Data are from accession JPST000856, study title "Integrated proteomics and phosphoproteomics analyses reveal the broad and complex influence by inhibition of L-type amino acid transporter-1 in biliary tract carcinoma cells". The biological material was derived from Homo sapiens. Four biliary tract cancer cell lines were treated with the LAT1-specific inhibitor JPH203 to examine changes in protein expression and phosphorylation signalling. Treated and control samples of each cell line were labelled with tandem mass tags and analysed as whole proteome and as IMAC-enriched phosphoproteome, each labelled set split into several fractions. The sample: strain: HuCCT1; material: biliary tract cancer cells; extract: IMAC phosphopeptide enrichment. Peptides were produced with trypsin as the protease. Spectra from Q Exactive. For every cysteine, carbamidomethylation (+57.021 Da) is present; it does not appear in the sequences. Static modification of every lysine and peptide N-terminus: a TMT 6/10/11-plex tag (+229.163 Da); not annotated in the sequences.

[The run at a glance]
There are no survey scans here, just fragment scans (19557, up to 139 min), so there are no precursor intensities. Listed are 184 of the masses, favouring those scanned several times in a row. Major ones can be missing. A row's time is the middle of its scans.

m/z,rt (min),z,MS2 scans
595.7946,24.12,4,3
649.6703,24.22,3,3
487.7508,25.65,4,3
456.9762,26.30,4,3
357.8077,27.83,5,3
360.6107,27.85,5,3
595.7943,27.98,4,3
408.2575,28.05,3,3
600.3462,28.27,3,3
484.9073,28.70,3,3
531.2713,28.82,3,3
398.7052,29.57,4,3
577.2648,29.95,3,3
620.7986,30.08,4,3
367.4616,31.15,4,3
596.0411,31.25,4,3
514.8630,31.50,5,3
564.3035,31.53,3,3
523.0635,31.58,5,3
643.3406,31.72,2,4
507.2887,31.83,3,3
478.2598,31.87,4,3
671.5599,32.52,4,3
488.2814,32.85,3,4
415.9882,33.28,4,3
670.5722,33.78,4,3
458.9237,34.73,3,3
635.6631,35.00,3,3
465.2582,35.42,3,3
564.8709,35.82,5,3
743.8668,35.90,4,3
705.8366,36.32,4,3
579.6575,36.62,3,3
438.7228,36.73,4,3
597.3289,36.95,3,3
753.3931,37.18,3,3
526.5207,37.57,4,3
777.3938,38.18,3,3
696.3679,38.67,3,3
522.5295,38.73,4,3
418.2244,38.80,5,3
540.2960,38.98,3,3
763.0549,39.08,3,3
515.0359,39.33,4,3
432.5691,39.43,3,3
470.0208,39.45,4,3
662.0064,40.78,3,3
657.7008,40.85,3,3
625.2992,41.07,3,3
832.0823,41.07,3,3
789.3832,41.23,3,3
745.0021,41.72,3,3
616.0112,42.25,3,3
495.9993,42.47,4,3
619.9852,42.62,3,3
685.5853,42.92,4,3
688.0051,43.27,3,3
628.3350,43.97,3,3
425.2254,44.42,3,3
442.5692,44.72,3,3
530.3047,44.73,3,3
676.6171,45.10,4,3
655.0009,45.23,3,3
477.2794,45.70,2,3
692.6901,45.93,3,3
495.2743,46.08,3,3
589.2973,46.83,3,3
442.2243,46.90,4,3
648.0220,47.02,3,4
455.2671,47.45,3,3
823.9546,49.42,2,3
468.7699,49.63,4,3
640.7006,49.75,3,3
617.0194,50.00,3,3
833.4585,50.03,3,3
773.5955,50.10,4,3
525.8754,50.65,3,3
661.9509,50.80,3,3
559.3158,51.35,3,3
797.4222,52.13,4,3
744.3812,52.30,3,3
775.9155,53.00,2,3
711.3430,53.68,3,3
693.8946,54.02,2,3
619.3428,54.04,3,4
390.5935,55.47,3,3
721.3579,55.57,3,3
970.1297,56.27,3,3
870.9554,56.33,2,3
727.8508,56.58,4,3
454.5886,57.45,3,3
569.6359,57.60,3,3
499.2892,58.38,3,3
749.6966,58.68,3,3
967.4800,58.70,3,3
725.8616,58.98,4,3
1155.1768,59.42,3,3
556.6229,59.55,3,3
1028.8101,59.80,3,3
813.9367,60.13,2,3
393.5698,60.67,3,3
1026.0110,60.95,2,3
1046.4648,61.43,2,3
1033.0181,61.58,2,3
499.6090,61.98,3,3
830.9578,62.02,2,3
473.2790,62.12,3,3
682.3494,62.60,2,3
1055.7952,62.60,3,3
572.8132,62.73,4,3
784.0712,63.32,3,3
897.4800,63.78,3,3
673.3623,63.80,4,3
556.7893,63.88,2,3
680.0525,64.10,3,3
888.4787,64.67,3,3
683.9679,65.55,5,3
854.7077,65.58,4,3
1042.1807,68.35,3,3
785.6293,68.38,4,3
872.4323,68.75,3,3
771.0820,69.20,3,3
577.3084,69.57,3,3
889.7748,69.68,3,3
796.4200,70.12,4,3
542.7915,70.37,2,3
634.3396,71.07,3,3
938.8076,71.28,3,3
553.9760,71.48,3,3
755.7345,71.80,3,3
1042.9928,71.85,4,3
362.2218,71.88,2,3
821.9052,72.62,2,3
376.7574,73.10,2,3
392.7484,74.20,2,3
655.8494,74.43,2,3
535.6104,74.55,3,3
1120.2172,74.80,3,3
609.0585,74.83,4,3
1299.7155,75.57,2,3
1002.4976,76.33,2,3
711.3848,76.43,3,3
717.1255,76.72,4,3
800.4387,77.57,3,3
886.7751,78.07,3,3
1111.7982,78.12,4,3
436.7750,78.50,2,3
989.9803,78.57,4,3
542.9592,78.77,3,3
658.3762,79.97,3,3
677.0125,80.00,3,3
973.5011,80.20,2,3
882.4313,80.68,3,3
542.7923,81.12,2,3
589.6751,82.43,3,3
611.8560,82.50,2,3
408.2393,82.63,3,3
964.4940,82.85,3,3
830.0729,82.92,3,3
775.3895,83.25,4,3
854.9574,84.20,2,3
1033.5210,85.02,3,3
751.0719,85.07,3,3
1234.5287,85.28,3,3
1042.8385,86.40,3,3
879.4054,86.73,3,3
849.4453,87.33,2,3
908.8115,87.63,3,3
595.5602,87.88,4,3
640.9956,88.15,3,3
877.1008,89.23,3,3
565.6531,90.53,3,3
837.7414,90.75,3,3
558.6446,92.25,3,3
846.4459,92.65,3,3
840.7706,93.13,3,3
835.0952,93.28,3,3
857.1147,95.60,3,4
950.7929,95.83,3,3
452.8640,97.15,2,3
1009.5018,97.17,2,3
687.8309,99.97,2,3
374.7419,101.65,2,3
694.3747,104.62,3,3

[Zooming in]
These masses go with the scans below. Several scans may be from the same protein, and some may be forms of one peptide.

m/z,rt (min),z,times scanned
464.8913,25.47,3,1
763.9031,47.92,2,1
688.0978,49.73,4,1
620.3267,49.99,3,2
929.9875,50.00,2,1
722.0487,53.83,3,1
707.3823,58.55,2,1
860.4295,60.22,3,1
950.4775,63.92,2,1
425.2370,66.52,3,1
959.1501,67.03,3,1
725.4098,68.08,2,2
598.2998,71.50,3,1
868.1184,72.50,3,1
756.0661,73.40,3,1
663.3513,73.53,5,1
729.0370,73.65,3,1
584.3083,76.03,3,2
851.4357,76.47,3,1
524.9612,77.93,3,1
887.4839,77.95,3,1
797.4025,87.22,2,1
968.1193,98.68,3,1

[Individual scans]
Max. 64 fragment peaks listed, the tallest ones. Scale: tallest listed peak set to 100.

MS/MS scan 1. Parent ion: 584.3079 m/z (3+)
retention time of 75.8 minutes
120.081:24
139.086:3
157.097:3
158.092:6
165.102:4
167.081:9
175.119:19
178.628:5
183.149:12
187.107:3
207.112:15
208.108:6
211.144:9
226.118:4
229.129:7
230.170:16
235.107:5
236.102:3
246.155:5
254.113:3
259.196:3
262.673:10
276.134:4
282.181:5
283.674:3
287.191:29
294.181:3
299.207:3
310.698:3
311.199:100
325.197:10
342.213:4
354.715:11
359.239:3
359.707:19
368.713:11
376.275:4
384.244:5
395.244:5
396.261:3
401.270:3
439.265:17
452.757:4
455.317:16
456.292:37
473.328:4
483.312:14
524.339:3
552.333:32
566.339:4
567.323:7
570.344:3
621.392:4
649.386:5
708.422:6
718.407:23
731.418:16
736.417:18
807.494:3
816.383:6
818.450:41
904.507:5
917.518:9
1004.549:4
Best match: GPVS(+79.97)PSVSFQPLAR
Certainty: 99%
Protein: Mitochondrial antiviral-signaling protein (MAVS, Q7Z434)
Identified fragments:
m/z 120.08: imm F
m/z 158.09: y1-NH3
m/z 175.12: y1
m/z 183.15: internal-PL-CO
m/z 187.11: internal-SV
m/z 207.11: internal-SF-CO
m/z 211.14: internal-PL
m/z 226.12: internal-QP
m/z 229.13: y2-NH3
m/z 230.17: cleaved tag
m/z 235.11: internal-SF
m/z 246.16: y2
m/z 259.20: a1
m/z 276.13: internal-FQ
m/z 282.18: internal-PLA
m/z 287.19: b1
m/z 342.21: y3-NH3
m/z 359.24: y3
m/z 384.24: b2
m/z 439.27: y4-NH3
m/z 455.32: a3
m/z 456.29: y4
m/z 483.31: b3
m/z 552.33: b4-H3PO4
m/z 567.32: y5-NH3
m/z 649.39: b5-H3PO4
m/z 731.42: y6
m/z 736.42: b6-H3PO4
m/z 816.38: b6-H2O
m/z 818.45: y7
m/z 917.52: y8
m/z 1004.55: y9

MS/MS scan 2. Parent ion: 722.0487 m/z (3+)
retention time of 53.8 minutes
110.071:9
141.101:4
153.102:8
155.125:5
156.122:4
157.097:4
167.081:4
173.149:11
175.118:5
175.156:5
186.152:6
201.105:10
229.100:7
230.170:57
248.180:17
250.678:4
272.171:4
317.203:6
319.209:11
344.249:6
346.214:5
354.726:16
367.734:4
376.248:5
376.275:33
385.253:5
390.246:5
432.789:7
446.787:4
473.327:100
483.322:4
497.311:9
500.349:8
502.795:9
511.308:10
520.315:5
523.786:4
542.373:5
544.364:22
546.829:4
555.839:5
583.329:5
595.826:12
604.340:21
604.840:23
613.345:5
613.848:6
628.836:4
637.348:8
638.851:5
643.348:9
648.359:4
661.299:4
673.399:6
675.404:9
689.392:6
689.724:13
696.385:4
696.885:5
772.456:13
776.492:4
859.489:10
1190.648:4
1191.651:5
Best match: RRPS(+79.97)ALEADSPMAPK
Certainty: 99%
Protein: Kinesin-like protein KIF18B (KIF18B, Q86Y91)
Identified fragments:
m/z 201.11: internal-PM-CO
m/z 229.10: internal-PM
m/z 230.17: cleaved tag
m/z 354.73: b4-H3PO4++
m/z 376.28: y1
m/z 390.25: b5-H3PO4++
m/z 446.79: b6-H3PO4++
m/z 473.33: y2
m/z 511.31: b7-H3PO4++
m/z 542.37: b2
m/z 544.36: y3
m/z 546.83: b8-H3PO4++
m/z 604.34: b9-H3PO4++
m/z 604.84: b9-H3PO4++ isotope
m/z 675.40: y4
m/z 689.39: p-H3PO4+++
m/z 689.72: p-H3PO4+++ isotope
m/z 696.39: b11-H3PO4++
m/z 696.89: b11-H3PO4++ isotope
m/z 772.46: y5
m/z 859.49: y6

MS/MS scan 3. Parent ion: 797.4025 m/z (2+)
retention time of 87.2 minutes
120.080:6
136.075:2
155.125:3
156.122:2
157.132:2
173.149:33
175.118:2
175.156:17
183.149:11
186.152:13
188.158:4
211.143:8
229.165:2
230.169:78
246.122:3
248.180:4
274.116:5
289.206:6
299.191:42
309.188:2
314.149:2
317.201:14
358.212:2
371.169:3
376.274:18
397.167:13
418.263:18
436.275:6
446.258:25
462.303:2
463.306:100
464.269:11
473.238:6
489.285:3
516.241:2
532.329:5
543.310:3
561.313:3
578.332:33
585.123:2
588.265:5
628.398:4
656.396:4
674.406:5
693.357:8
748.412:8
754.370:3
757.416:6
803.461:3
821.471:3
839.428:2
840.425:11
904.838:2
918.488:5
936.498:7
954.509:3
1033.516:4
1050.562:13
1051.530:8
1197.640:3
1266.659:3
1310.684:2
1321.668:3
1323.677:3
Best match: S(+79.97)FPLFDNSK at M+1
Certainty: 50%
Close rivals: SFPLFDN(+0.98)S(+79.97)K (40%); SFPLFDNS(+79.97)K at M+1 (5%)
Protein: Protein FAM83B (FAM83B, Q5T0W9)
Identified fragments, assuming the first:
m/z 120.08: imm F
m/z 230.17: cleaved tag
m/z 358.21: internal-FPL
m/z 376.27: y1
m/z 397.17: b1
m/z 446.26: b2-H3PO4
m/z 463.31: y2
m/z 473.24: internal-PLFD
m/z 516.24: a2
m/z 543.31: b3-H3PO4
m/z 656.40: b4-H3PO4
m/z 754.37: b4
m/z 803.46: b5-H3PO4
m/z 918.49: b6-H3PO4

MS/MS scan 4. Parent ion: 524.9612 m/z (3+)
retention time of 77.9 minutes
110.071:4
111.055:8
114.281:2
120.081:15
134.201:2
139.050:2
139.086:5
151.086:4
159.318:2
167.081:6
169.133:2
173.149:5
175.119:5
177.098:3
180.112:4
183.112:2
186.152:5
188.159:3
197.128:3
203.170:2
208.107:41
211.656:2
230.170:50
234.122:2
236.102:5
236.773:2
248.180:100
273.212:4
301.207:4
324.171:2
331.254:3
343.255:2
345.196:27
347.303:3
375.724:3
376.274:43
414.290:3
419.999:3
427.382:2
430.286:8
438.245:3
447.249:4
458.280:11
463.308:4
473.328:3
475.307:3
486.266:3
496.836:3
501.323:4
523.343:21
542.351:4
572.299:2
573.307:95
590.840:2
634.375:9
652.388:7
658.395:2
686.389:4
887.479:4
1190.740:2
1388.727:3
Best match: no confident match

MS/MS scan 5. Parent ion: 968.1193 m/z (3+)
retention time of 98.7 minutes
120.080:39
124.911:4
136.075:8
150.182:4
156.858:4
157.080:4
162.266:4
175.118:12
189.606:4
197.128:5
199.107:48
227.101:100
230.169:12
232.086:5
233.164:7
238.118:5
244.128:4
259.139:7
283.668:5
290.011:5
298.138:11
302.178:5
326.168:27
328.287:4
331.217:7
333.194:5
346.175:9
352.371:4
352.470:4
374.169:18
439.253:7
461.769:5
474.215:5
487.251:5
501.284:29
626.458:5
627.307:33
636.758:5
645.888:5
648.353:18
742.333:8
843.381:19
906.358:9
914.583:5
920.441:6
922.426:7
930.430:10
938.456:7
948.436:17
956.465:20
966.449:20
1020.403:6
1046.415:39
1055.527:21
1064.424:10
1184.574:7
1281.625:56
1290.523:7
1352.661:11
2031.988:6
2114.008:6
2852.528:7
Best match: TS(+79.97)TFCGTPEFLAPEVLTDTSYTR
Certainty: 50%
Close rivals: TST(+79.97)FCGTPEFLAPEVLTDTSYTR (50%)
Protein: Serine/threonine-protein kinase N1 (PKN1, Q16512)
Identified fragments, assuming the first:
m/z 120.08: imm F
m/z 136.08: imm Y
m/z 175.12: y1
m/z 199.11: internal-TP
m/z 227.10: internal-PE
m/z 230.17: cleaved tag
m/z 259.14: y2-NH3
m/z 298.14: internal-APE
m/z 326.17: internal-PEV
m/z 331.22: b1
m/z 374.17: internal-PEF
m/z 439.25: internal-PEVL
m/z 487.25: internal-PEFL
m/z 501.28: b3-H3PO4
m/z 627.31: y5
m/z 648.35: b4-H3PO4
m/z 742.33: y6
m/z 843.38: y7
m/z 906.36: b5
m/z 938.46: y8-H2O
m/z 956.47: y8
m/z 966.45: b7-H3PO4
m/z 1046.42: b7-H2O
m/z 1055.53: y9
m/z 1064.42: b7
m/z 1184.57: y10
m/z 1281.63: y11
m/z 1290.52: b9
m/z 1352.66: y12

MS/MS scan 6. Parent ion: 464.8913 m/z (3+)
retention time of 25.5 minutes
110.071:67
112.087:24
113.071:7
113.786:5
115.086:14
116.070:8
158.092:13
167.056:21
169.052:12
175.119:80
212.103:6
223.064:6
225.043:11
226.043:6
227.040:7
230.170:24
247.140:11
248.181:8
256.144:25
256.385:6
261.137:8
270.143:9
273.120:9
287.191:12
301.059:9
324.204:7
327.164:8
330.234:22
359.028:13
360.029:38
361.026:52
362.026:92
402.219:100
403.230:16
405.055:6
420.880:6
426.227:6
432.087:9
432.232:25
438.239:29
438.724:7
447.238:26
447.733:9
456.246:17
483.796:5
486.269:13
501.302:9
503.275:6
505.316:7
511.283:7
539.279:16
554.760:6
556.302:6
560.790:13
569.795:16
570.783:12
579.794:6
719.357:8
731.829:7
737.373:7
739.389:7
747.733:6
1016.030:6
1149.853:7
Best match: GDHNRT(+79.97)LDR
Certainty: 99%
Protein: Catenin delta-1 (CTNND1, O60716)
Identified fragments:
m/z 110.07: imm H
m/z 112.09: imm R-NH3
m/z 158.09: y1-NH3
m/z 175.12: y1
m/z 230.17: cleaved tag
m/z 261.14: b3-H2O++
m/z 270.14: b3++
m/z 273.12: y2-NH3
m/z 287.19: b1
m/z 327.16: b4++
m/z 402.22: b2
m/z 403.23: y3
m/z 432.23: p-H3PO4+++
m/z 447.24: y7-H3PO4++
m/z 486.27: y4-H3PO4
m/z 503.28: b7-H3PO4++
m/z 511.28: a3
m/z 539.28: b3
m/z 560.79: b8-H3PO4++

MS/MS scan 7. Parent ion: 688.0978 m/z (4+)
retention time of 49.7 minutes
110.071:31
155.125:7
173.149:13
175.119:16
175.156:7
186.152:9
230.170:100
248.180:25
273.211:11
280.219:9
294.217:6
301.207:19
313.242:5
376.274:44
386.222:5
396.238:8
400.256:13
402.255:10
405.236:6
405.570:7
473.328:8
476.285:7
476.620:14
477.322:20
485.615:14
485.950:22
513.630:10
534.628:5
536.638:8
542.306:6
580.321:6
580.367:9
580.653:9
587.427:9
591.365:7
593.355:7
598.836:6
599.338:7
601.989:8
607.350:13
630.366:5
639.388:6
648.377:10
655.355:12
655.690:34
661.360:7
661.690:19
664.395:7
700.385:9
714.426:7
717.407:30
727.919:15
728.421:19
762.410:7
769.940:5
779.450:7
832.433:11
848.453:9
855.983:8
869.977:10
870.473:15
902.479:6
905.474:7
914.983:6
Best match: KPDREEIQM(+15.99)SNMGS(+79.97)NTK at M+1
Certainty: 80%
Protein: Catenin delta-1 (CTNND1, O60716), if the peptide is right
Identified fragments:
m/z 230.17: cleaved tag
m/z 294.22: b1++
m/z 376.27: y1
m/z 400.26: b3++
m/z 405.24: b6+++
m/z 405.57: b6+++ isotope
m/z 477.32: y2
m/z 485.62: b8+++
m/z 485.95: b8+++ isotope
m/z 534.63: b9+++
m/z 587.43: b1
m/z 591.37: y3
m/z 598.84: b6-NH3++
m/z 599.34: b6-NH3++ isotope
m/z 607.35: b6++
m/z 717.41: y5-H3PO4
m/z 727.92: b8++
m/z 728.42: b8++ isotope
m/z 848.45: y6-H3PO4

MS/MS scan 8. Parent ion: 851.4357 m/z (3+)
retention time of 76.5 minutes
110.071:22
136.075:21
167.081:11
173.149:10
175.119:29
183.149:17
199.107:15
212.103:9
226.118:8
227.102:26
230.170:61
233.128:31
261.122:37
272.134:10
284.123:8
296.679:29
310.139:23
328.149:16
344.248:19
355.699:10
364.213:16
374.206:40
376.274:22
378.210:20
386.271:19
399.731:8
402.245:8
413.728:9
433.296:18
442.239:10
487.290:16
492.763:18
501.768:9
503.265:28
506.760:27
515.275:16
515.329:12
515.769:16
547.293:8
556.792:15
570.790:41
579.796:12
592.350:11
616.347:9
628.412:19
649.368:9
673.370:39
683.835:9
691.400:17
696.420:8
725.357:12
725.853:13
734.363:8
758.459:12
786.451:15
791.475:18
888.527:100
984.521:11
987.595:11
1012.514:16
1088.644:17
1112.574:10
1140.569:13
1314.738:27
Best match: RHS(+79.97)YAGEQPETVPYLLLNR
Certainty: 99%
Protein: Protein FAM83B (FAM83B, Q5T0W9)
Identified fragments:
m/z 110.07: imm H
m/z 136.08: imm Y
m/z 175.12: y1
m/z 199.11: internal-PE-CO
m/z 226.12: internal-QP
m/z 227.10: internal-PE
m/z 230.17: cleaved tag
m/z 233.13: internal-PY-CO
m/z 261.12: internal-PY
m/z 272.13: y2-NH3
m/z 296.68: b3-H3PO4++
m/z 310.14: internal-PET-H2O
m/z 328.15: internal-PET
m/z 374.21: internal-PYL
m/z 378.21: b4-H3PO4++
m/z 386.27: b1
m/z 402.25: y3
m/z 413.73: b5-H3PO4++
m/z 442.24: b6-H3PO4++
m/z 487.29: internal-PYLL
m/z 506.76: b7-H3PO4++
m/z 515.33: y4
m/z 570.79: b8-H3PO4++
m/z 592.35: b3-H3PO4
m/z 628.41: y5
m/z 683.84: b10-H3PO4++
m/z 734.36: b11-H3PO4++
m/z 791.48: y6
m/z 888.53: y7
m/z 987.60: y8
m/z 1012.51: b7-H3PO4
m/z 1088.64: y9
m/z 1140.57: b8-H3PO4
m/z 1314.74: y11

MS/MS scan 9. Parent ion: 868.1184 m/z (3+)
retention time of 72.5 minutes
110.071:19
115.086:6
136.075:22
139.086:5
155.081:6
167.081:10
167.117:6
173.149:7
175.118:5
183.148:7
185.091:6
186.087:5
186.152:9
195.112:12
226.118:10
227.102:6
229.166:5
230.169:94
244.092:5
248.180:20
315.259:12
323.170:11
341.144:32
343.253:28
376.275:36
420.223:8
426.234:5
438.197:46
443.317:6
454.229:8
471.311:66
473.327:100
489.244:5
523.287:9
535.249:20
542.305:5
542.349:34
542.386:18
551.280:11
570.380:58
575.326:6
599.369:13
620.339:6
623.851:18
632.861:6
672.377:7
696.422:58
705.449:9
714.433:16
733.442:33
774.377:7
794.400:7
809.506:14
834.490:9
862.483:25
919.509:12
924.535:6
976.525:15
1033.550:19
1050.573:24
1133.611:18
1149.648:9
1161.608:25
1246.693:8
Best match: LQVYEGGGQPPPQDLPGS(+79.97)PK
Certainty: 99%
Protein: Kinesin-like protein KIF18B (KIF18B, Q86Y91)
Identified fragments:
m/z 136.08: imm Y
m/z 155.08: internal-PG
m/z 167.12: internal-PP-CO
m/z 186.09: internal-GQ
m/z 195.11: internal-PP
m/z 226.12: internal-QP
m/z 230.17: cleaved tag
m/z 244.09: internal-QD
m/z 315.26: a1
m/z 323.17: internal-QPP
m/z 341.14: internal-PQD
m/z 343.25: b1
m/z 376.28: y1
m/z 420.22: internal-QPPP
m/z 438.20: internal-PPQD
m/z 443.32: a2
m/z 454.23: internal-PQDL
m/z 471.31: b2
m/z 473.33: y2
m/z 535.25: internal-PPPQD
m/z 542.35: y3-H3PO4
m/z 542.39: a3
m/z 551.28: internal-PPQDL
m/z 570.38: b3
m/z 575.33: y9-H3PO4++
m/z 599.37: y4-H3PO4
m/z 623.85: y10-H3PO4++
m/z 672.38: y11-H3PO4++
m/z 696.42: y5-H3PO4
m/z 705.45: a4
m/z 733.44: b4
m/z 794.40: y5
m/z 809.51: y6-H3PO4
m/z 834.49: a5
m/z 862.48: b5
m/z 919.51: b6
m/z 924.54: y7-H3PO4
m/z 976.53: b7
m/z 1033.55: b8
m/z 1133.61: a9
m/z 1149.65: y9-H3PO4
m/z 1161.61: b9
m/z 1246.69: y10-H3PO4

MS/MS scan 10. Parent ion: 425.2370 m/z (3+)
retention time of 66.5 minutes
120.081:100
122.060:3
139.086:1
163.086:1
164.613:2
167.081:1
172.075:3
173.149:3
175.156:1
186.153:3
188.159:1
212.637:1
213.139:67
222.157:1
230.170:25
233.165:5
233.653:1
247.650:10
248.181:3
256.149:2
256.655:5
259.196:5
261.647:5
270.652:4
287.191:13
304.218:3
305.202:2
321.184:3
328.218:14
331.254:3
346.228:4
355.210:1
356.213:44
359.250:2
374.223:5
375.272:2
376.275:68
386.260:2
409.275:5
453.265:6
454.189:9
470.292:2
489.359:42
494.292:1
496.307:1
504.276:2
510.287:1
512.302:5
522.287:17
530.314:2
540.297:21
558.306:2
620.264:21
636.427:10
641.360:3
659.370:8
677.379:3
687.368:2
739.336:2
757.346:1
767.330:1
Best match: GS(+79.97)PSFLK
Certainty: 99%
Protein: Protein FAM83B (FAM83B, Q5T0W9)
Identified fragments:
m/z 120.08: imm F
m/z 230.17: cleaved tag
m/z 259.20: a1
m/z 287.19: b1
m/z 356.21: b2-H3PO4
m/z 359.25: y1-NH3
m/z 376.28: y1
m/z 453.27: b3-H3PO4
m/z 454.19: b2
m/z 489.36: y2
m/z 540.30: b4-H3PO4
m/z 620.26: b4-H2O
m/z 636.43: y3
m/z 687.37: b5-H3PO4
m/z 767.33: b5-H2O

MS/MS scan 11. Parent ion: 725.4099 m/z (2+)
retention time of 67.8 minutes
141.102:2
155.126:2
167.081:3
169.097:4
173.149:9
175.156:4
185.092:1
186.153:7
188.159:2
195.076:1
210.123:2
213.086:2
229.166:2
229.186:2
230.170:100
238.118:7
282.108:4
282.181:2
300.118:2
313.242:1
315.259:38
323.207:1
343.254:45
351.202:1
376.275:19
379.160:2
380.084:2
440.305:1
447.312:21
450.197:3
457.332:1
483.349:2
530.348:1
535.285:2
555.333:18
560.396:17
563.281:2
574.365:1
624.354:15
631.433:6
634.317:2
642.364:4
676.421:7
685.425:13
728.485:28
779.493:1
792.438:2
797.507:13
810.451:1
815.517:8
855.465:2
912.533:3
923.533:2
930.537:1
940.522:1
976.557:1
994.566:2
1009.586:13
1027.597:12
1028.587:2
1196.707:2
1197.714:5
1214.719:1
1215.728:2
Best match: LPDS(+79.97)PALAK
Certainty: 99%
Protein: Stromal interaction molecule 1 (STIM1, Q13586)
Identified fragments:
m/z 141.10: internal-PA-CO
m/z 169.10: internal-PA
m/z 185.09: internal-PD-CO
m/z 213.09: internal-PD
m/z 230.17: cleaved tag
m/z 282.18: internal-PAL
m/z 315.26: a1
m/z 343.25: b1
m/z 376.28: y1
m/z 380.08: internal-PDS(+79.97)
m/z 440.31: b2
m/z 447.31: y2
m/z 555.33: b3
m/z 560.40: y3
m/z 624.35: b4-H3PO4
m/z 631.43: y4
m/z 676.42: p-H3PO4++
m/z 728.49: y5
m/z 792.44: b6-H3PO4
m/z 797.51: y6-H3PO4
m/z 912.53: y7-H3PO4
m/z 976.56: b8-H3PO4
m/z 1009.59: y8-H3PO4

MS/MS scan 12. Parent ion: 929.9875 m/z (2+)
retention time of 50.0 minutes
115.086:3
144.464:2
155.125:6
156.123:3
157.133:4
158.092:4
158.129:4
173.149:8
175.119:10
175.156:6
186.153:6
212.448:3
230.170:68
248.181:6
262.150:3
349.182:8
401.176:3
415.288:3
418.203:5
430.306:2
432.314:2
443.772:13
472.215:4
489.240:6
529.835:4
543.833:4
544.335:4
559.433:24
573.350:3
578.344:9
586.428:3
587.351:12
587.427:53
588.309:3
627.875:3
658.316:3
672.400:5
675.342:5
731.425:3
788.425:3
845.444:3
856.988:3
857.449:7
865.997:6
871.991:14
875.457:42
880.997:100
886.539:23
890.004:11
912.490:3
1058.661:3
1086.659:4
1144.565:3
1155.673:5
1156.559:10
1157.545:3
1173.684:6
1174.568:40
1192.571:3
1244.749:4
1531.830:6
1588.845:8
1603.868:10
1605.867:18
Best match: KPSDSLSVAS(+79.97)SSR
Certainty: 95%
Protein: Protein FAM83B (FAM83B, Q5T0W9)
Identified fragments:
m/z 158.09: y1-NH3
m/z 175.12: y1
m/z 230.17: cleaved tag
m/z 262.15: y2
m/z 349.18: y3
m/z 418.20: y4-H3PO4
m/z 489.24: y5-H3PO4
m/z 543.83: b6++
m/z 544.34: b6++ isotope
m/z 559.43: a1
m/z 578.34: b7-H2O++
m/z 587.35: b7++
m/z 587.43: b1
m/z 588.31: y6-H3PO4
m/z 627.88: b8-H2O++
m/z 672.40: b9++
m/z 675.34: y7-H3PO4
m/z 788.43: y8-H3PO4
m/z 875.46: y9-H3PO4
m/z 881.00: p-H3PO4++
m/z 886.54: b4
m/z 1058.66: a6
m/z 1086.66: b6
m/z 1155.67: b7-H2O
m/z 1173.68: b7
m/z 1174.57: y12-H3PO4

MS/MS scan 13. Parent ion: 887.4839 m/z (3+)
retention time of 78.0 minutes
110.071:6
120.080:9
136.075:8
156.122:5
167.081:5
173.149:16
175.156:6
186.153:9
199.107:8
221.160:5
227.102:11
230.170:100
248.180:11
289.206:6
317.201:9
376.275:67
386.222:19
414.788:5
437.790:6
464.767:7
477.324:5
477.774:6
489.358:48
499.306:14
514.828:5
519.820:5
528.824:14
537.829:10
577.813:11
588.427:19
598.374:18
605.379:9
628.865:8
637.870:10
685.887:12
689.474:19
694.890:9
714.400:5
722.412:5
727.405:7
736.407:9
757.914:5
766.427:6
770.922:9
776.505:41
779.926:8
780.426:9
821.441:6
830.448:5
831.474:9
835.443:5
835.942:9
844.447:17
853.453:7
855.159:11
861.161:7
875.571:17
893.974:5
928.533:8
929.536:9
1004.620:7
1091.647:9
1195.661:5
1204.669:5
Best match: SS(+79.97)LKAEAENTSEVSTVLK
Certainty: 90%
Close rivals: S(+79.97)SLKAEAENTSEVSTVLK (10%)
Protein: Serine/threonine-protein kinase N1 (PKN1, Q16512)
Identified fragments, assuming the first:
m/z 230.17: cleaved tag
m/z 289.21: a1
m/z 317.20: b1
m/z 376.28: y1
m/z 386.22: b2-H3PO4
m/z 477.77: b4++
m/z 489.36: y2
m/z 499.31: b3-H3PO4
m/z 528.82: b6-H3PO4++
m/z 577.81: b6++
m/z 588.43: y3
m/z 628.87: b8-H3PO4++
m/z 685.89: b9-H3PO4++
m/z 689.47: y4
m/z 736.41: b10-H3PO4++
m/z 776.51: y5
m/z 779.93: b11-H3PO4++
m/z 780.43: b11-H3PO4++ isotope
m/z 844.45: b12-H3PO4++
m/z 875.57: y6
m/z 893.97: b13-H3PO4++
m/z 1004.62: y7
m/z 1091.65: y8

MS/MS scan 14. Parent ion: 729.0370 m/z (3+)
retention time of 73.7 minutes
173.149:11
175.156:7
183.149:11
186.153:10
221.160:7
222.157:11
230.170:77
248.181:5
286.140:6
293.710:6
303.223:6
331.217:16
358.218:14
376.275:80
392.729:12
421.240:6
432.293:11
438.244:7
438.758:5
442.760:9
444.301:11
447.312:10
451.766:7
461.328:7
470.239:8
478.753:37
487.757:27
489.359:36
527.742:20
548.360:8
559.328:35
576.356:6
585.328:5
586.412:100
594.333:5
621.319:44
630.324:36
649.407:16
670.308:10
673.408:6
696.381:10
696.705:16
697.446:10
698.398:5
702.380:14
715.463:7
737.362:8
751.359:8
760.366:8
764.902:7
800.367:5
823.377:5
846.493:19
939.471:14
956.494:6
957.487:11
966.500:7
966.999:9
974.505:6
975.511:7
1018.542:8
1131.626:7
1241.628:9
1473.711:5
Best match: TLDRS(+79.97)GDLGDMEPLK
Certainty: 99%
Protein: Catenin delta-1 (CTNND1, O60716)
Identified fragments:
m/z 230.17: cleaved tag
m/z 286.14: internal-GDL
m/z 293.71: y3++
m/z 303.22: a1
m/z 331.22: b1
m/z 358.22: b4++
m/z 376.28: y1
m/z 392.73: b5-H3PO4++
m/z 421.24: b6-H3PO4++
m/z 444.30: b2
m/z 478.75: b7-H3PO4++
m/z 489.36: y2
m/z 527.74: b7++
m/z 559.33: b3
m/z 586.41: y3
m/z 621.32: b10-H3PO4++
m/z 670.31: b10++
m/z 696.38: p-H3PO4+++
m/z 697.45: y4-H2O
m/z 698.40: b4-NH3
m/z 751.36: b12-H3PO4++
m/z 764.90: y12-H3PO4++
m/z 846.49: y5
m/z 956.49: b7-H3PO4
m/z 1018.54: y7
m/z 1131.63: y8
m/z 1241.63: b10-H3PO4

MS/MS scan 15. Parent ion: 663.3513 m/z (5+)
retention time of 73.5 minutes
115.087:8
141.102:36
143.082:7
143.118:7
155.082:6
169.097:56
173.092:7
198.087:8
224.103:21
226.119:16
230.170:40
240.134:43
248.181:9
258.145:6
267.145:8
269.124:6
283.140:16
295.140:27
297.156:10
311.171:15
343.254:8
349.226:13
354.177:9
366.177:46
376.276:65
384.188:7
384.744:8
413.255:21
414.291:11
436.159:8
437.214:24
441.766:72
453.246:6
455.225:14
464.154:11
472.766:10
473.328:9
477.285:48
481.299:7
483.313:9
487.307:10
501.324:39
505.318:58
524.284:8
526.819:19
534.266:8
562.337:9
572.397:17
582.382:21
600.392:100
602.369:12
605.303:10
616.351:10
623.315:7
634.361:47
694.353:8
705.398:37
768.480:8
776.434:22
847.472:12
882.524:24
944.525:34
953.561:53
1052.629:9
Best match: LASVPAGGAVAVS(+79.97)AAPGSAAPAAGSAPAAAEEK
Certainty: 50%
Close rivals: LASVPAGGAVAVSAAPGS(+79.97)AAPAAGSAPAAAEEK (20%); LASVPAGGAVAVSAAPGSAAPAAGS(+79.97)APAAAEEK (20%)
Protein: Large ribosomal subunit protein P2 (RPLP2, P05387)
Identified fragments, assuming the first:
m/z 115.09: internal-AA-CO
m/z 141.10: internal-PA-CO
m/z 143.08: internal-AA
m/z 155.08: internal-PG
m/z 169.10: internal-PA
m/z 226.12: internal-PAG
m/z 230.17: cleaved tag
m/z 240.13: internal-AAP
m/z 258.15: internal-ASV
m/z 283.14: internal-PAGG
m/z 297.16: internal-AAPG
m/z 311.17: internal-AAPA
m/z 343.25: b1
m/z 354.18: internal-PAGGA
m/z 376.28: y1
m/z 384.19: internal-PGSAA
m/z 414.29: b2
m/z 453.25: internal-PAGGAV
m/z 455.23: internal-PAAGSA
m/z 472.77: y7++
m/z 473.33: a3
m/z 483.31: b3-H2O
m/z 487.31: y2-H2O
m/z 501.32: b3
m/z 505.32: y2
m/z 572.40: a4
m/z 582.38: b4-H2O
m/z 600.39: b4
m/z 616.35: y3-H2O
m/z 634.36: y3
m/z 705.40: y4
m/z 768.48: b6
m/z 776.43: y5
m/z 847.47: y6
m/z 882.52: b8
m/z 944.53: y7
m/z 953.56: b9
m/z 1052.63: b10

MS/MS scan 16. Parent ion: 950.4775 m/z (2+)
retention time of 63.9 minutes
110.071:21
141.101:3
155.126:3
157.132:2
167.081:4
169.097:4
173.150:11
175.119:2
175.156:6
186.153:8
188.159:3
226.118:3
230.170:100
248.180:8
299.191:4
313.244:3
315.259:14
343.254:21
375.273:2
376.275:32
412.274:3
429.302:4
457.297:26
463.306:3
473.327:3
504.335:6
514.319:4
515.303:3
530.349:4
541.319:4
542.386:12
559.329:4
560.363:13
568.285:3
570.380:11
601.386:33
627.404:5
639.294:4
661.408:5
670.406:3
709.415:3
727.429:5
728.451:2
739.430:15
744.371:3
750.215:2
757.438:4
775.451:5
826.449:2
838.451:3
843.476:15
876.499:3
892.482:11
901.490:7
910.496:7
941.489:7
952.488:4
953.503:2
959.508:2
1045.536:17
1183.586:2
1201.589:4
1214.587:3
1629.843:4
Best match: LNLGTDSDSS(+79.97)PQK
Certainty: 85%
Close rivals: LNLGTDSDS(+79.97)SPQK (5%)
Protein: Serine/threonine-protein kinase N1 (PKN1, Q16512)
Identified fragments, assuming the first:
m/z 226.12: internal-PQ
m/z 230.17: cleaved tag
m/z 315.26: a1
m/z 343.25: b1
m/z 376.28: y1
m/z 429.30: a2
m/z 457.30: b2
m/z 504.34: y2
m/z 542.39: a3
m/z 570.38: b3
m/z 601.39: y3
m/z 627.40: b4
m/z 670.41: y4-H3PO4
m/z 728.45: b5
m/z 757.44: y5-H3PO4
m/z 826.45: b6-NH3
m/z 843.48: b6
m/z 901.49: p-H3PO4++
m/z 959.51: y7-H3PO4
m/z 1045.54: b8
m/z 1201.59: b10-H3PO4

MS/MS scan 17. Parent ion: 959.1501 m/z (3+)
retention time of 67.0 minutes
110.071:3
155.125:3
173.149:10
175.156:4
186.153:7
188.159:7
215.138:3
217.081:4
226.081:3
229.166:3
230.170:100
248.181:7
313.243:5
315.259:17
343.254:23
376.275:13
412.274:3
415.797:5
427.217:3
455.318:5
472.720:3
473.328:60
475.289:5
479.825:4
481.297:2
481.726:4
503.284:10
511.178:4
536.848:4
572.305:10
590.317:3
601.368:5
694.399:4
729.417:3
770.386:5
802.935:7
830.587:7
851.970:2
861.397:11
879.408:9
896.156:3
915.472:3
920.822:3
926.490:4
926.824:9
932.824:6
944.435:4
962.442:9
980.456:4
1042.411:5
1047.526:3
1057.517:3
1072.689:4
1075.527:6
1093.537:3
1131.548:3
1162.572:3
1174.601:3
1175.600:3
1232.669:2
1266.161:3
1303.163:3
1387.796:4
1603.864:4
Best match: LCSSSDT(+79.97)LVSEGEENQKPK
Certainty: 35%
Close rivals: LCSSS(+79.97)DTLVSEGEENQKPK (25%); LCSS(+79.97)SDTLVSEGEENQKPK (25%); LCS(+79.97)SSDTLVSEGEENQKPK (5%)
Protein: Protein FAM83B (FAM83B, Q5T0W9)
Identified fragments, assuming the first:
m/z 217.08: internal-SE
m/z 230.17: cleaved tag
m/z 315.26: a1
m/z 343.25: b1
m/z 376.28: y1
m/z 415.80: y3++
m/z 455.32: y2-H2O
m/z 473.33: y2
m/z 475.29: a2
m/z 479.83: y4++
m/z 503.28: b2
m/z 536.85: y5++
m/z 572.31: b3-H2O
m/z 590.32: b3
m/z 601.37: y6++
m/z 694.40: y8++
m/z 830.59: y3
m/z 851.97: y11++
m/z 861.40: b6-H2O
m/z 879.41: b6
m/z 926.49: p-H3PO4+++
m/z 926.82: p-H3PO4+++ isotope
m/z 962.44: b7-H3PO4
m/z 1042.41: b7-H2O
m/z 1047.53: y14-H2O++
m/z 1072.69: y5
m/z 1075.53: b8-H3PO4
m/z 1174.60: b9-H3PO4
m/z 1175.60: b9-H3PO4 isotope
m/z 1387.80: y8
m/z 1603.86: y10

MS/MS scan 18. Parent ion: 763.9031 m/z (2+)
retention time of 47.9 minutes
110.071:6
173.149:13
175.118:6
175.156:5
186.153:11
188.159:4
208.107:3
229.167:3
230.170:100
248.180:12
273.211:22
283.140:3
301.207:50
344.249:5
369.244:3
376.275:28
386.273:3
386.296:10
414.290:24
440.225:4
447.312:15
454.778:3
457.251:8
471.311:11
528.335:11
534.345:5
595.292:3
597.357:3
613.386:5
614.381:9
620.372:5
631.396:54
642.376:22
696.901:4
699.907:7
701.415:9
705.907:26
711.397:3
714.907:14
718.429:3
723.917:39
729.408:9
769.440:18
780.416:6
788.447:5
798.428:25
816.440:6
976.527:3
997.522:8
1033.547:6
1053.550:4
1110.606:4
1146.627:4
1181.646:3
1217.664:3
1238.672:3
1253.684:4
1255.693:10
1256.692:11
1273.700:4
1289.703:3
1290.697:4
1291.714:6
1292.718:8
Best match: ALGGNSS(+79.97)PSAK
Certainty: 85%
Close rivals: ALGGNS(+79.97)SPSAK (10%)
Protein: Large ribosomal subunit protein P2 (RPLP2, P05387)
Identified fragments, assuming the first:
m/z 230.17: cleaved tag
m/z 273.21: a1
m/z 301.21: b1
m/z 376.28: y1
m/z 386.30: a2
m/z 414.29: b2
m/z 447.31: y2
m/z 471.31: b3
m/z 528.34: b4
m/z 534.35: y3
m/z 613.39: y4-H2O
m/z 614.38: a5
m/z 631.40: y4
m/z 642.38: b5
m/z 701.42: a6
m/z 711.40: b6-H2O
m/z 714.91: p-H3PO4++
m/z 729.41: b6
m/z 798.43: b7-H3PO4
m/z 1053.55: b10-H3PO4

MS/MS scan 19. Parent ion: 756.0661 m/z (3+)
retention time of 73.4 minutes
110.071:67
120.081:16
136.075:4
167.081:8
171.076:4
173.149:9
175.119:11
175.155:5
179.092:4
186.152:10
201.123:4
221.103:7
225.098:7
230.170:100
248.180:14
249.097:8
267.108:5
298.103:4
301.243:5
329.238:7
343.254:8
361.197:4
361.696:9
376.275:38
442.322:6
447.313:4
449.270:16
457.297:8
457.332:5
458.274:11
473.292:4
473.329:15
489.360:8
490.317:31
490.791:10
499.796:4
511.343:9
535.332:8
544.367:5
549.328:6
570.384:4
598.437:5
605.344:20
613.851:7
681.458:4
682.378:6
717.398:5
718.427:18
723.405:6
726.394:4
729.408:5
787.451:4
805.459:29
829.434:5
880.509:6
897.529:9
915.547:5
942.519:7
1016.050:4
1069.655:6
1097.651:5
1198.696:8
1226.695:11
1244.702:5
Best match: LRLSTDT(+79.97)VEHSLDNK
Certainty: 45%
Close rivals: LRLST(+79.97)DTVEHSLDNK (30%); LRLS(+79.97)TDTVEHSLDNK (20%)
Protein: Caspase-2 (CASP2, P42575)
Identified fragments, assuming the first:
m/z 110.07: imm H
m/z 201.12: internal-LS
m/z 225.10: internal-HS
m/z 230.17: cleaved tag
m/z 249.10: internal-EH-H2O
m/z 267.11: internal-EH
m/z 343.25: b1
m/z 376.28: y1
m/z 449.27: b6-H2O++
m/z 458.27: b6++
m/z 473.29: y2-NH3
m/z 490.32: y2
m/z 499.80: b7-H3PO4++
m/z 549.33: b8-H3PO4++
m/z 605.34: y3
m/z 613.85: b9-H3PO4++
m/z 681.46: b4-H2O
m/z 682.38: b10-H3PO4++
m/z 718.43: y4
m/z 723.41: p-H3PO4+++
m/z 787.45: y5-H2O
m/z 805.46: y5
m/z 897.53: b6-H2O
m/z 915.55: b6
m/z 942.52: y6
m/z 1097.65: b8-H3PO4
m/z 1226.70: b9-H3PO4

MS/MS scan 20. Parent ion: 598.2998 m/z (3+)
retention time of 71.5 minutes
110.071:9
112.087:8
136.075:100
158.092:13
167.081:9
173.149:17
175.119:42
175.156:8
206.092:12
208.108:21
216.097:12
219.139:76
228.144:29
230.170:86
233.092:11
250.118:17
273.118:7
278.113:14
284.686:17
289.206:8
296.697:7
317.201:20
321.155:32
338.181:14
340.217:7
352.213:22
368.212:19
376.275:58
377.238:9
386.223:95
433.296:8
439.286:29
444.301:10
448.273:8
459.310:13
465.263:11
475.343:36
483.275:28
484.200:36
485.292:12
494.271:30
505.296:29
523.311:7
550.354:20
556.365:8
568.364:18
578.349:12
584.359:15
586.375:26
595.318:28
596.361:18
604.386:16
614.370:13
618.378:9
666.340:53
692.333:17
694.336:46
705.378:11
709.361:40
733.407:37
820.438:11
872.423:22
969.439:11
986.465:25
Best match: SS(+79.97)PLLNYNTGVYR
Certainty: 99%
Protein: Protein FAM83B (FAM83B, Q5T0W9)
Identified fragments:
m/z 112.09: imm R-NH3
m/z 136.08: imm Y
m/z 158.09: y1-NH3
m/z 175.12: y1
m/z 216.10: internal-NT
m/z 230.17: cleaved tag
m/z 250.12: internal-NY-CO
m/z 273.12: internal-NTG
m/z 278.11: internal-NY
m/z 289.21: a1
m/z 317.20: b1
m/z 321.16: y2-NH3
m/z 338.18: y2
m/z 386.22: b2-H3PO4
m/z 483.28: b3-H3PO4
m/z 484.20: b2
m/z 494.27: y4
m/z 595.32: y5
m/z 596.36: b4-H3PO4
m/z 666.34: a4
m/z 692.33: y6-NH3
m/z 694.34: b4
m/z 709.36: y6
m/z 872.42: y7
m/z 969.44: y8-NH3
m/z 986.47: y8

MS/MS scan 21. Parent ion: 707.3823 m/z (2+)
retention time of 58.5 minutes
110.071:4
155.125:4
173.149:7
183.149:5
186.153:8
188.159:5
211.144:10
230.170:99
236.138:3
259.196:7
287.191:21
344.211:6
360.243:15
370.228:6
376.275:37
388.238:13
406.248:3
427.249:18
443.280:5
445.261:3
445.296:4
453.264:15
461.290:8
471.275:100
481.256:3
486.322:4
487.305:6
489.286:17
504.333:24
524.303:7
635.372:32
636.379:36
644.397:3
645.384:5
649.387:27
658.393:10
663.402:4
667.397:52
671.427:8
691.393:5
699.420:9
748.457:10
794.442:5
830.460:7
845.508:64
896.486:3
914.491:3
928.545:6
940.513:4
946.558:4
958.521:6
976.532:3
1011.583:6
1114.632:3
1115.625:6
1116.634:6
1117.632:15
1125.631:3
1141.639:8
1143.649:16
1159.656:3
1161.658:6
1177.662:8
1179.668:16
Best match: GTT(+79.97)PLMQK
Certainty: 98%
Protein: a variant or close relative of Catenin delta-1 (CTNND1, O60716)
Identified fragments:
m/z 183.15: internal-PL-CO
m/z 211.14: internal-PL
m/z 230.17: cleaved tag
m/z 259.20: a1
m/z 287.19: b1
m/z 360.24: a2
m/z 370.23: b2-H2O
m/z 376.28: y1
m/z 388.24: b2
m/z 471.28: b3-H3PO4
m/z 486.32: y2-H2O
m/z 487.31: y2-NH3
m/z 504.33: y2
m/z 635.37: y3
m/z 658.39: p-H3PO4++
m/z 748.46: y4
m/z 845.51: y5
m/z 928.55: y6-H3PO4
m/z 940.51: b7-H3PO4

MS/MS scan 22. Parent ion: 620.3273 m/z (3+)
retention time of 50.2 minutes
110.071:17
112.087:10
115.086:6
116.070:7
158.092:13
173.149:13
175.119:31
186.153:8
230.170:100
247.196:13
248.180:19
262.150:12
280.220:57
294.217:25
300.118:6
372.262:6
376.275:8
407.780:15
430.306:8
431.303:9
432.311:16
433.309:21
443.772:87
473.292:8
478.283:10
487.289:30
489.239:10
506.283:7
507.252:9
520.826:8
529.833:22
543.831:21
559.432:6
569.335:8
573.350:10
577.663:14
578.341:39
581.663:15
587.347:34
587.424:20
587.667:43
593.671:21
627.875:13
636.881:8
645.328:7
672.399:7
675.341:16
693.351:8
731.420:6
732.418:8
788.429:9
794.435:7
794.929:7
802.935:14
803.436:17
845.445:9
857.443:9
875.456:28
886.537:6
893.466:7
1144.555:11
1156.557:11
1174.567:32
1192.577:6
Best match: KPSDSLSVASS(+79.97)SR
Certainty: 40%
Close rivals: KPSDSLS(+79.97)VASSSR (30%); KPSDSLSVAS(+79.97)SSR (25%)
Protein: Protein FAM83B (FAM83B, Q5T0W9)
Identified fragments, assuming the first:
m/z 112.09: imm R-NH3
m/z 158.09: y1-NH3
m/z 175.12: y1
m/z 230.17: cleaved tag
m/z 262.15: y2
m/z 294.22: b1++
m/z 300.12: internal-PSD
m/z 443.77: b4++
m/z 478.28: b5-H2O++
m/z 487.29: b5++
m/z 489.24: y5-H3PO4
m/z 543.83: b6++
m/z 559.43: a1
m/z 578.34: b7-H2O++
m/z 587.35: b7++
m/z 587.42: b1
m/z 587.67: p-H3PO4+++
m/z 627.88: b8-H2O++
m/z 636.88: b8++
m/z 672.40: b9++
m/z 675.34: y7-H3PO4
m/z 788.43: y8-H3PO4
m/z 875.46: y9-H3PO4
m/z 886.54: b4
m/z 1174.57: y12-H3PO4

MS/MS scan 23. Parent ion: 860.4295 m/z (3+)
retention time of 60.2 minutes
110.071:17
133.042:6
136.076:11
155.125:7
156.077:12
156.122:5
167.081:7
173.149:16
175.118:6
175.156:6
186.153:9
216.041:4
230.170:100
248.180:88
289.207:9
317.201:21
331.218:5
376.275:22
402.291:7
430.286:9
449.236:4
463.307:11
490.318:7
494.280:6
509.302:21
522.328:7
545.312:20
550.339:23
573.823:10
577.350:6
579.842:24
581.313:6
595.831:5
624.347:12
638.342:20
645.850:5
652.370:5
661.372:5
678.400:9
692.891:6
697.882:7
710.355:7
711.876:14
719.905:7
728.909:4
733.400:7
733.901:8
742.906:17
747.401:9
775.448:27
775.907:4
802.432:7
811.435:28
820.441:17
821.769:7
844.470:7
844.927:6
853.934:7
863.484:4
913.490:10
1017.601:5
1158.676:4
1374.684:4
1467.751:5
Best match: SIDKDEEFAGSS(+79.97)PQSSK
Certainty: 90%
Close rivals: SIDKDEEFAGS(+79.97)SPQSSK (5%)
Protein: Fanconi-associated nuclease 1 (FAN1, Q9Y2M0)
Identified fragments, assuming the first:
m/z 230.17: cleaved tag
m/z 289.21: a1
m/z 317.20: b1
m/z 376.28: y1
m/z 402.29: a2
m/z 430.29: b2
m/z 463.31: y2
m/z 509.30: b5++
m/z 545.31: b3
m/z 550.34: y3
m/z 573.82: b6++
m/z 638.34: b7++
m/z 661.37: y4-NH3
m/z 678.40: y4
m/z 711.88: b8++
m/z 747.40: b9++
m/z 775.45: y5
m/z 775.91: b10++
m/z 844.47: y6-H3PO4
m/z 853.93: b12-H3PO4++
m/z 1017.60: b5

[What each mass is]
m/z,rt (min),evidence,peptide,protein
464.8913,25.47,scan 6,GDHNRT(+79.97)LDR,CTNND1
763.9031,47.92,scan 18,ALGGNSS(+79.97)PSAK (site uncertain),RPLP2
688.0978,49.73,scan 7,KPDREEIQM(+15.99)SNMGS(+79.97)NTK at M+1 (uncertain),"CTNND1, if the peptide is right"
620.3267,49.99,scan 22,KPSDSLSVASS(+79.97)SR (site uncertain),FAM83B
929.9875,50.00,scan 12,KPSDSLSVAS(+79.97)SSR,FAM83B
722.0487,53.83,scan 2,RRPS(+79.97)ALEADSPMAPK,KIF18B
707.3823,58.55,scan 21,GTT(+79.97)PLMQK,a variant or close relative of CTNND1
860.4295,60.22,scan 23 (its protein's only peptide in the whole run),SIDKDEEFAGSS(+79.97)PQSSK (site uncertain),FAN1 (rests on one peptide)
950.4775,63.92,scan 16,LNLGTDSDSS(+79.97)PQK (site uncertain),PKN1
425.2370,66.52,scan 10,GS(+79.97)PSFLK,FAM83B
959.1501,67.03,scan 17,LCSSSDT(+79.97)LVSEGEENQKPK (site uncertain),FAM83B
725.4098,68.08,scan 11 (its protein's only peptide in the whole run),LPDS(+79.97)PALAK,STIM1 (rests on one peptide)
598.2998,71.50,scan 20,SS(+79.97)PLLNYNTGVYR,FAM83B
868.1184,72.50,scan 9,LQVYEGGGQPPPQDLPGS(+79.97)PK,KIF18B
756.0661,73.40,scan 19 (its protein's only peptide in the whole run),LRLSTDT(+79.97)VEHSLDNK (site uncertain),CASP2 (rests on one peptide)
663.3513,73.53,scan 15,LASVPAGGAVAVS(+79.97)AAPGSAAPAAGSAPAAAEEK (site uncertain),RPLP2
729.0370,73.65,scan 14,TLDRS(+79.97)GDLGDMEPLK,CTNND1
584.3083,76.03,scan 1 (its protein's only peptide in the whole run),GPVS(+79.97)PSVSFQPLAR,MAVS (rests on one peptide)
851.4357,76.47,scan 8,RHS(+79.97)YAGEQPETVPYLLLNR,FAM83B
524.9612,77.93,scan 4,no label,-
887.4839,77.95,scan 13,SS(+79.97)LKAEAENTSEVSTVLK (site uncertain),PKN1
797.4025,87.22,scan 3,S(+79.97)FPLFDNSK at M+1 (modification uncertain),FAM83B
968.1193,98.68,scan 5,TS(+79.97)TFCGTPEFLAPEVLTDTSYTR (site uncertain),PKN1

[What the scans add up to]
- Scans 2 and 9: 2 peptides of Kinesin-like protein KIF18B (KIF18B, Q86Y91). These scans cover residues 387-406 and 630-644 of its 852 residues.
- Scans 3, 8, 10, 12, 17, 20 and 22: 6 peptides of Protein FAM83B (FAM83B, Q5T0W9). These scans cover residues 386-404, 418-430, 664-672, 763-769, 800-818 and 975-987 of its 1011 residues.
- Scans 5, 13 and 16: 3 peptides of Serine/threonine-protein kinase N1 (PKN1, Q16512). These scans cover residues 379-396, 553-565 and 772-794 of its 942 residues.
- Scans 6, 14 and 21: 3 peptides of Catenin delta-1 (CTNND1, O60716) or of its close relatives. Scan 7 may belong here too.
- Scans 15 and 18: 2 peptides of Large ribosomal subunit protein P2 (RPLP2, P05387). These scans cover residues 11-21 and 62-94 of its 115 residues.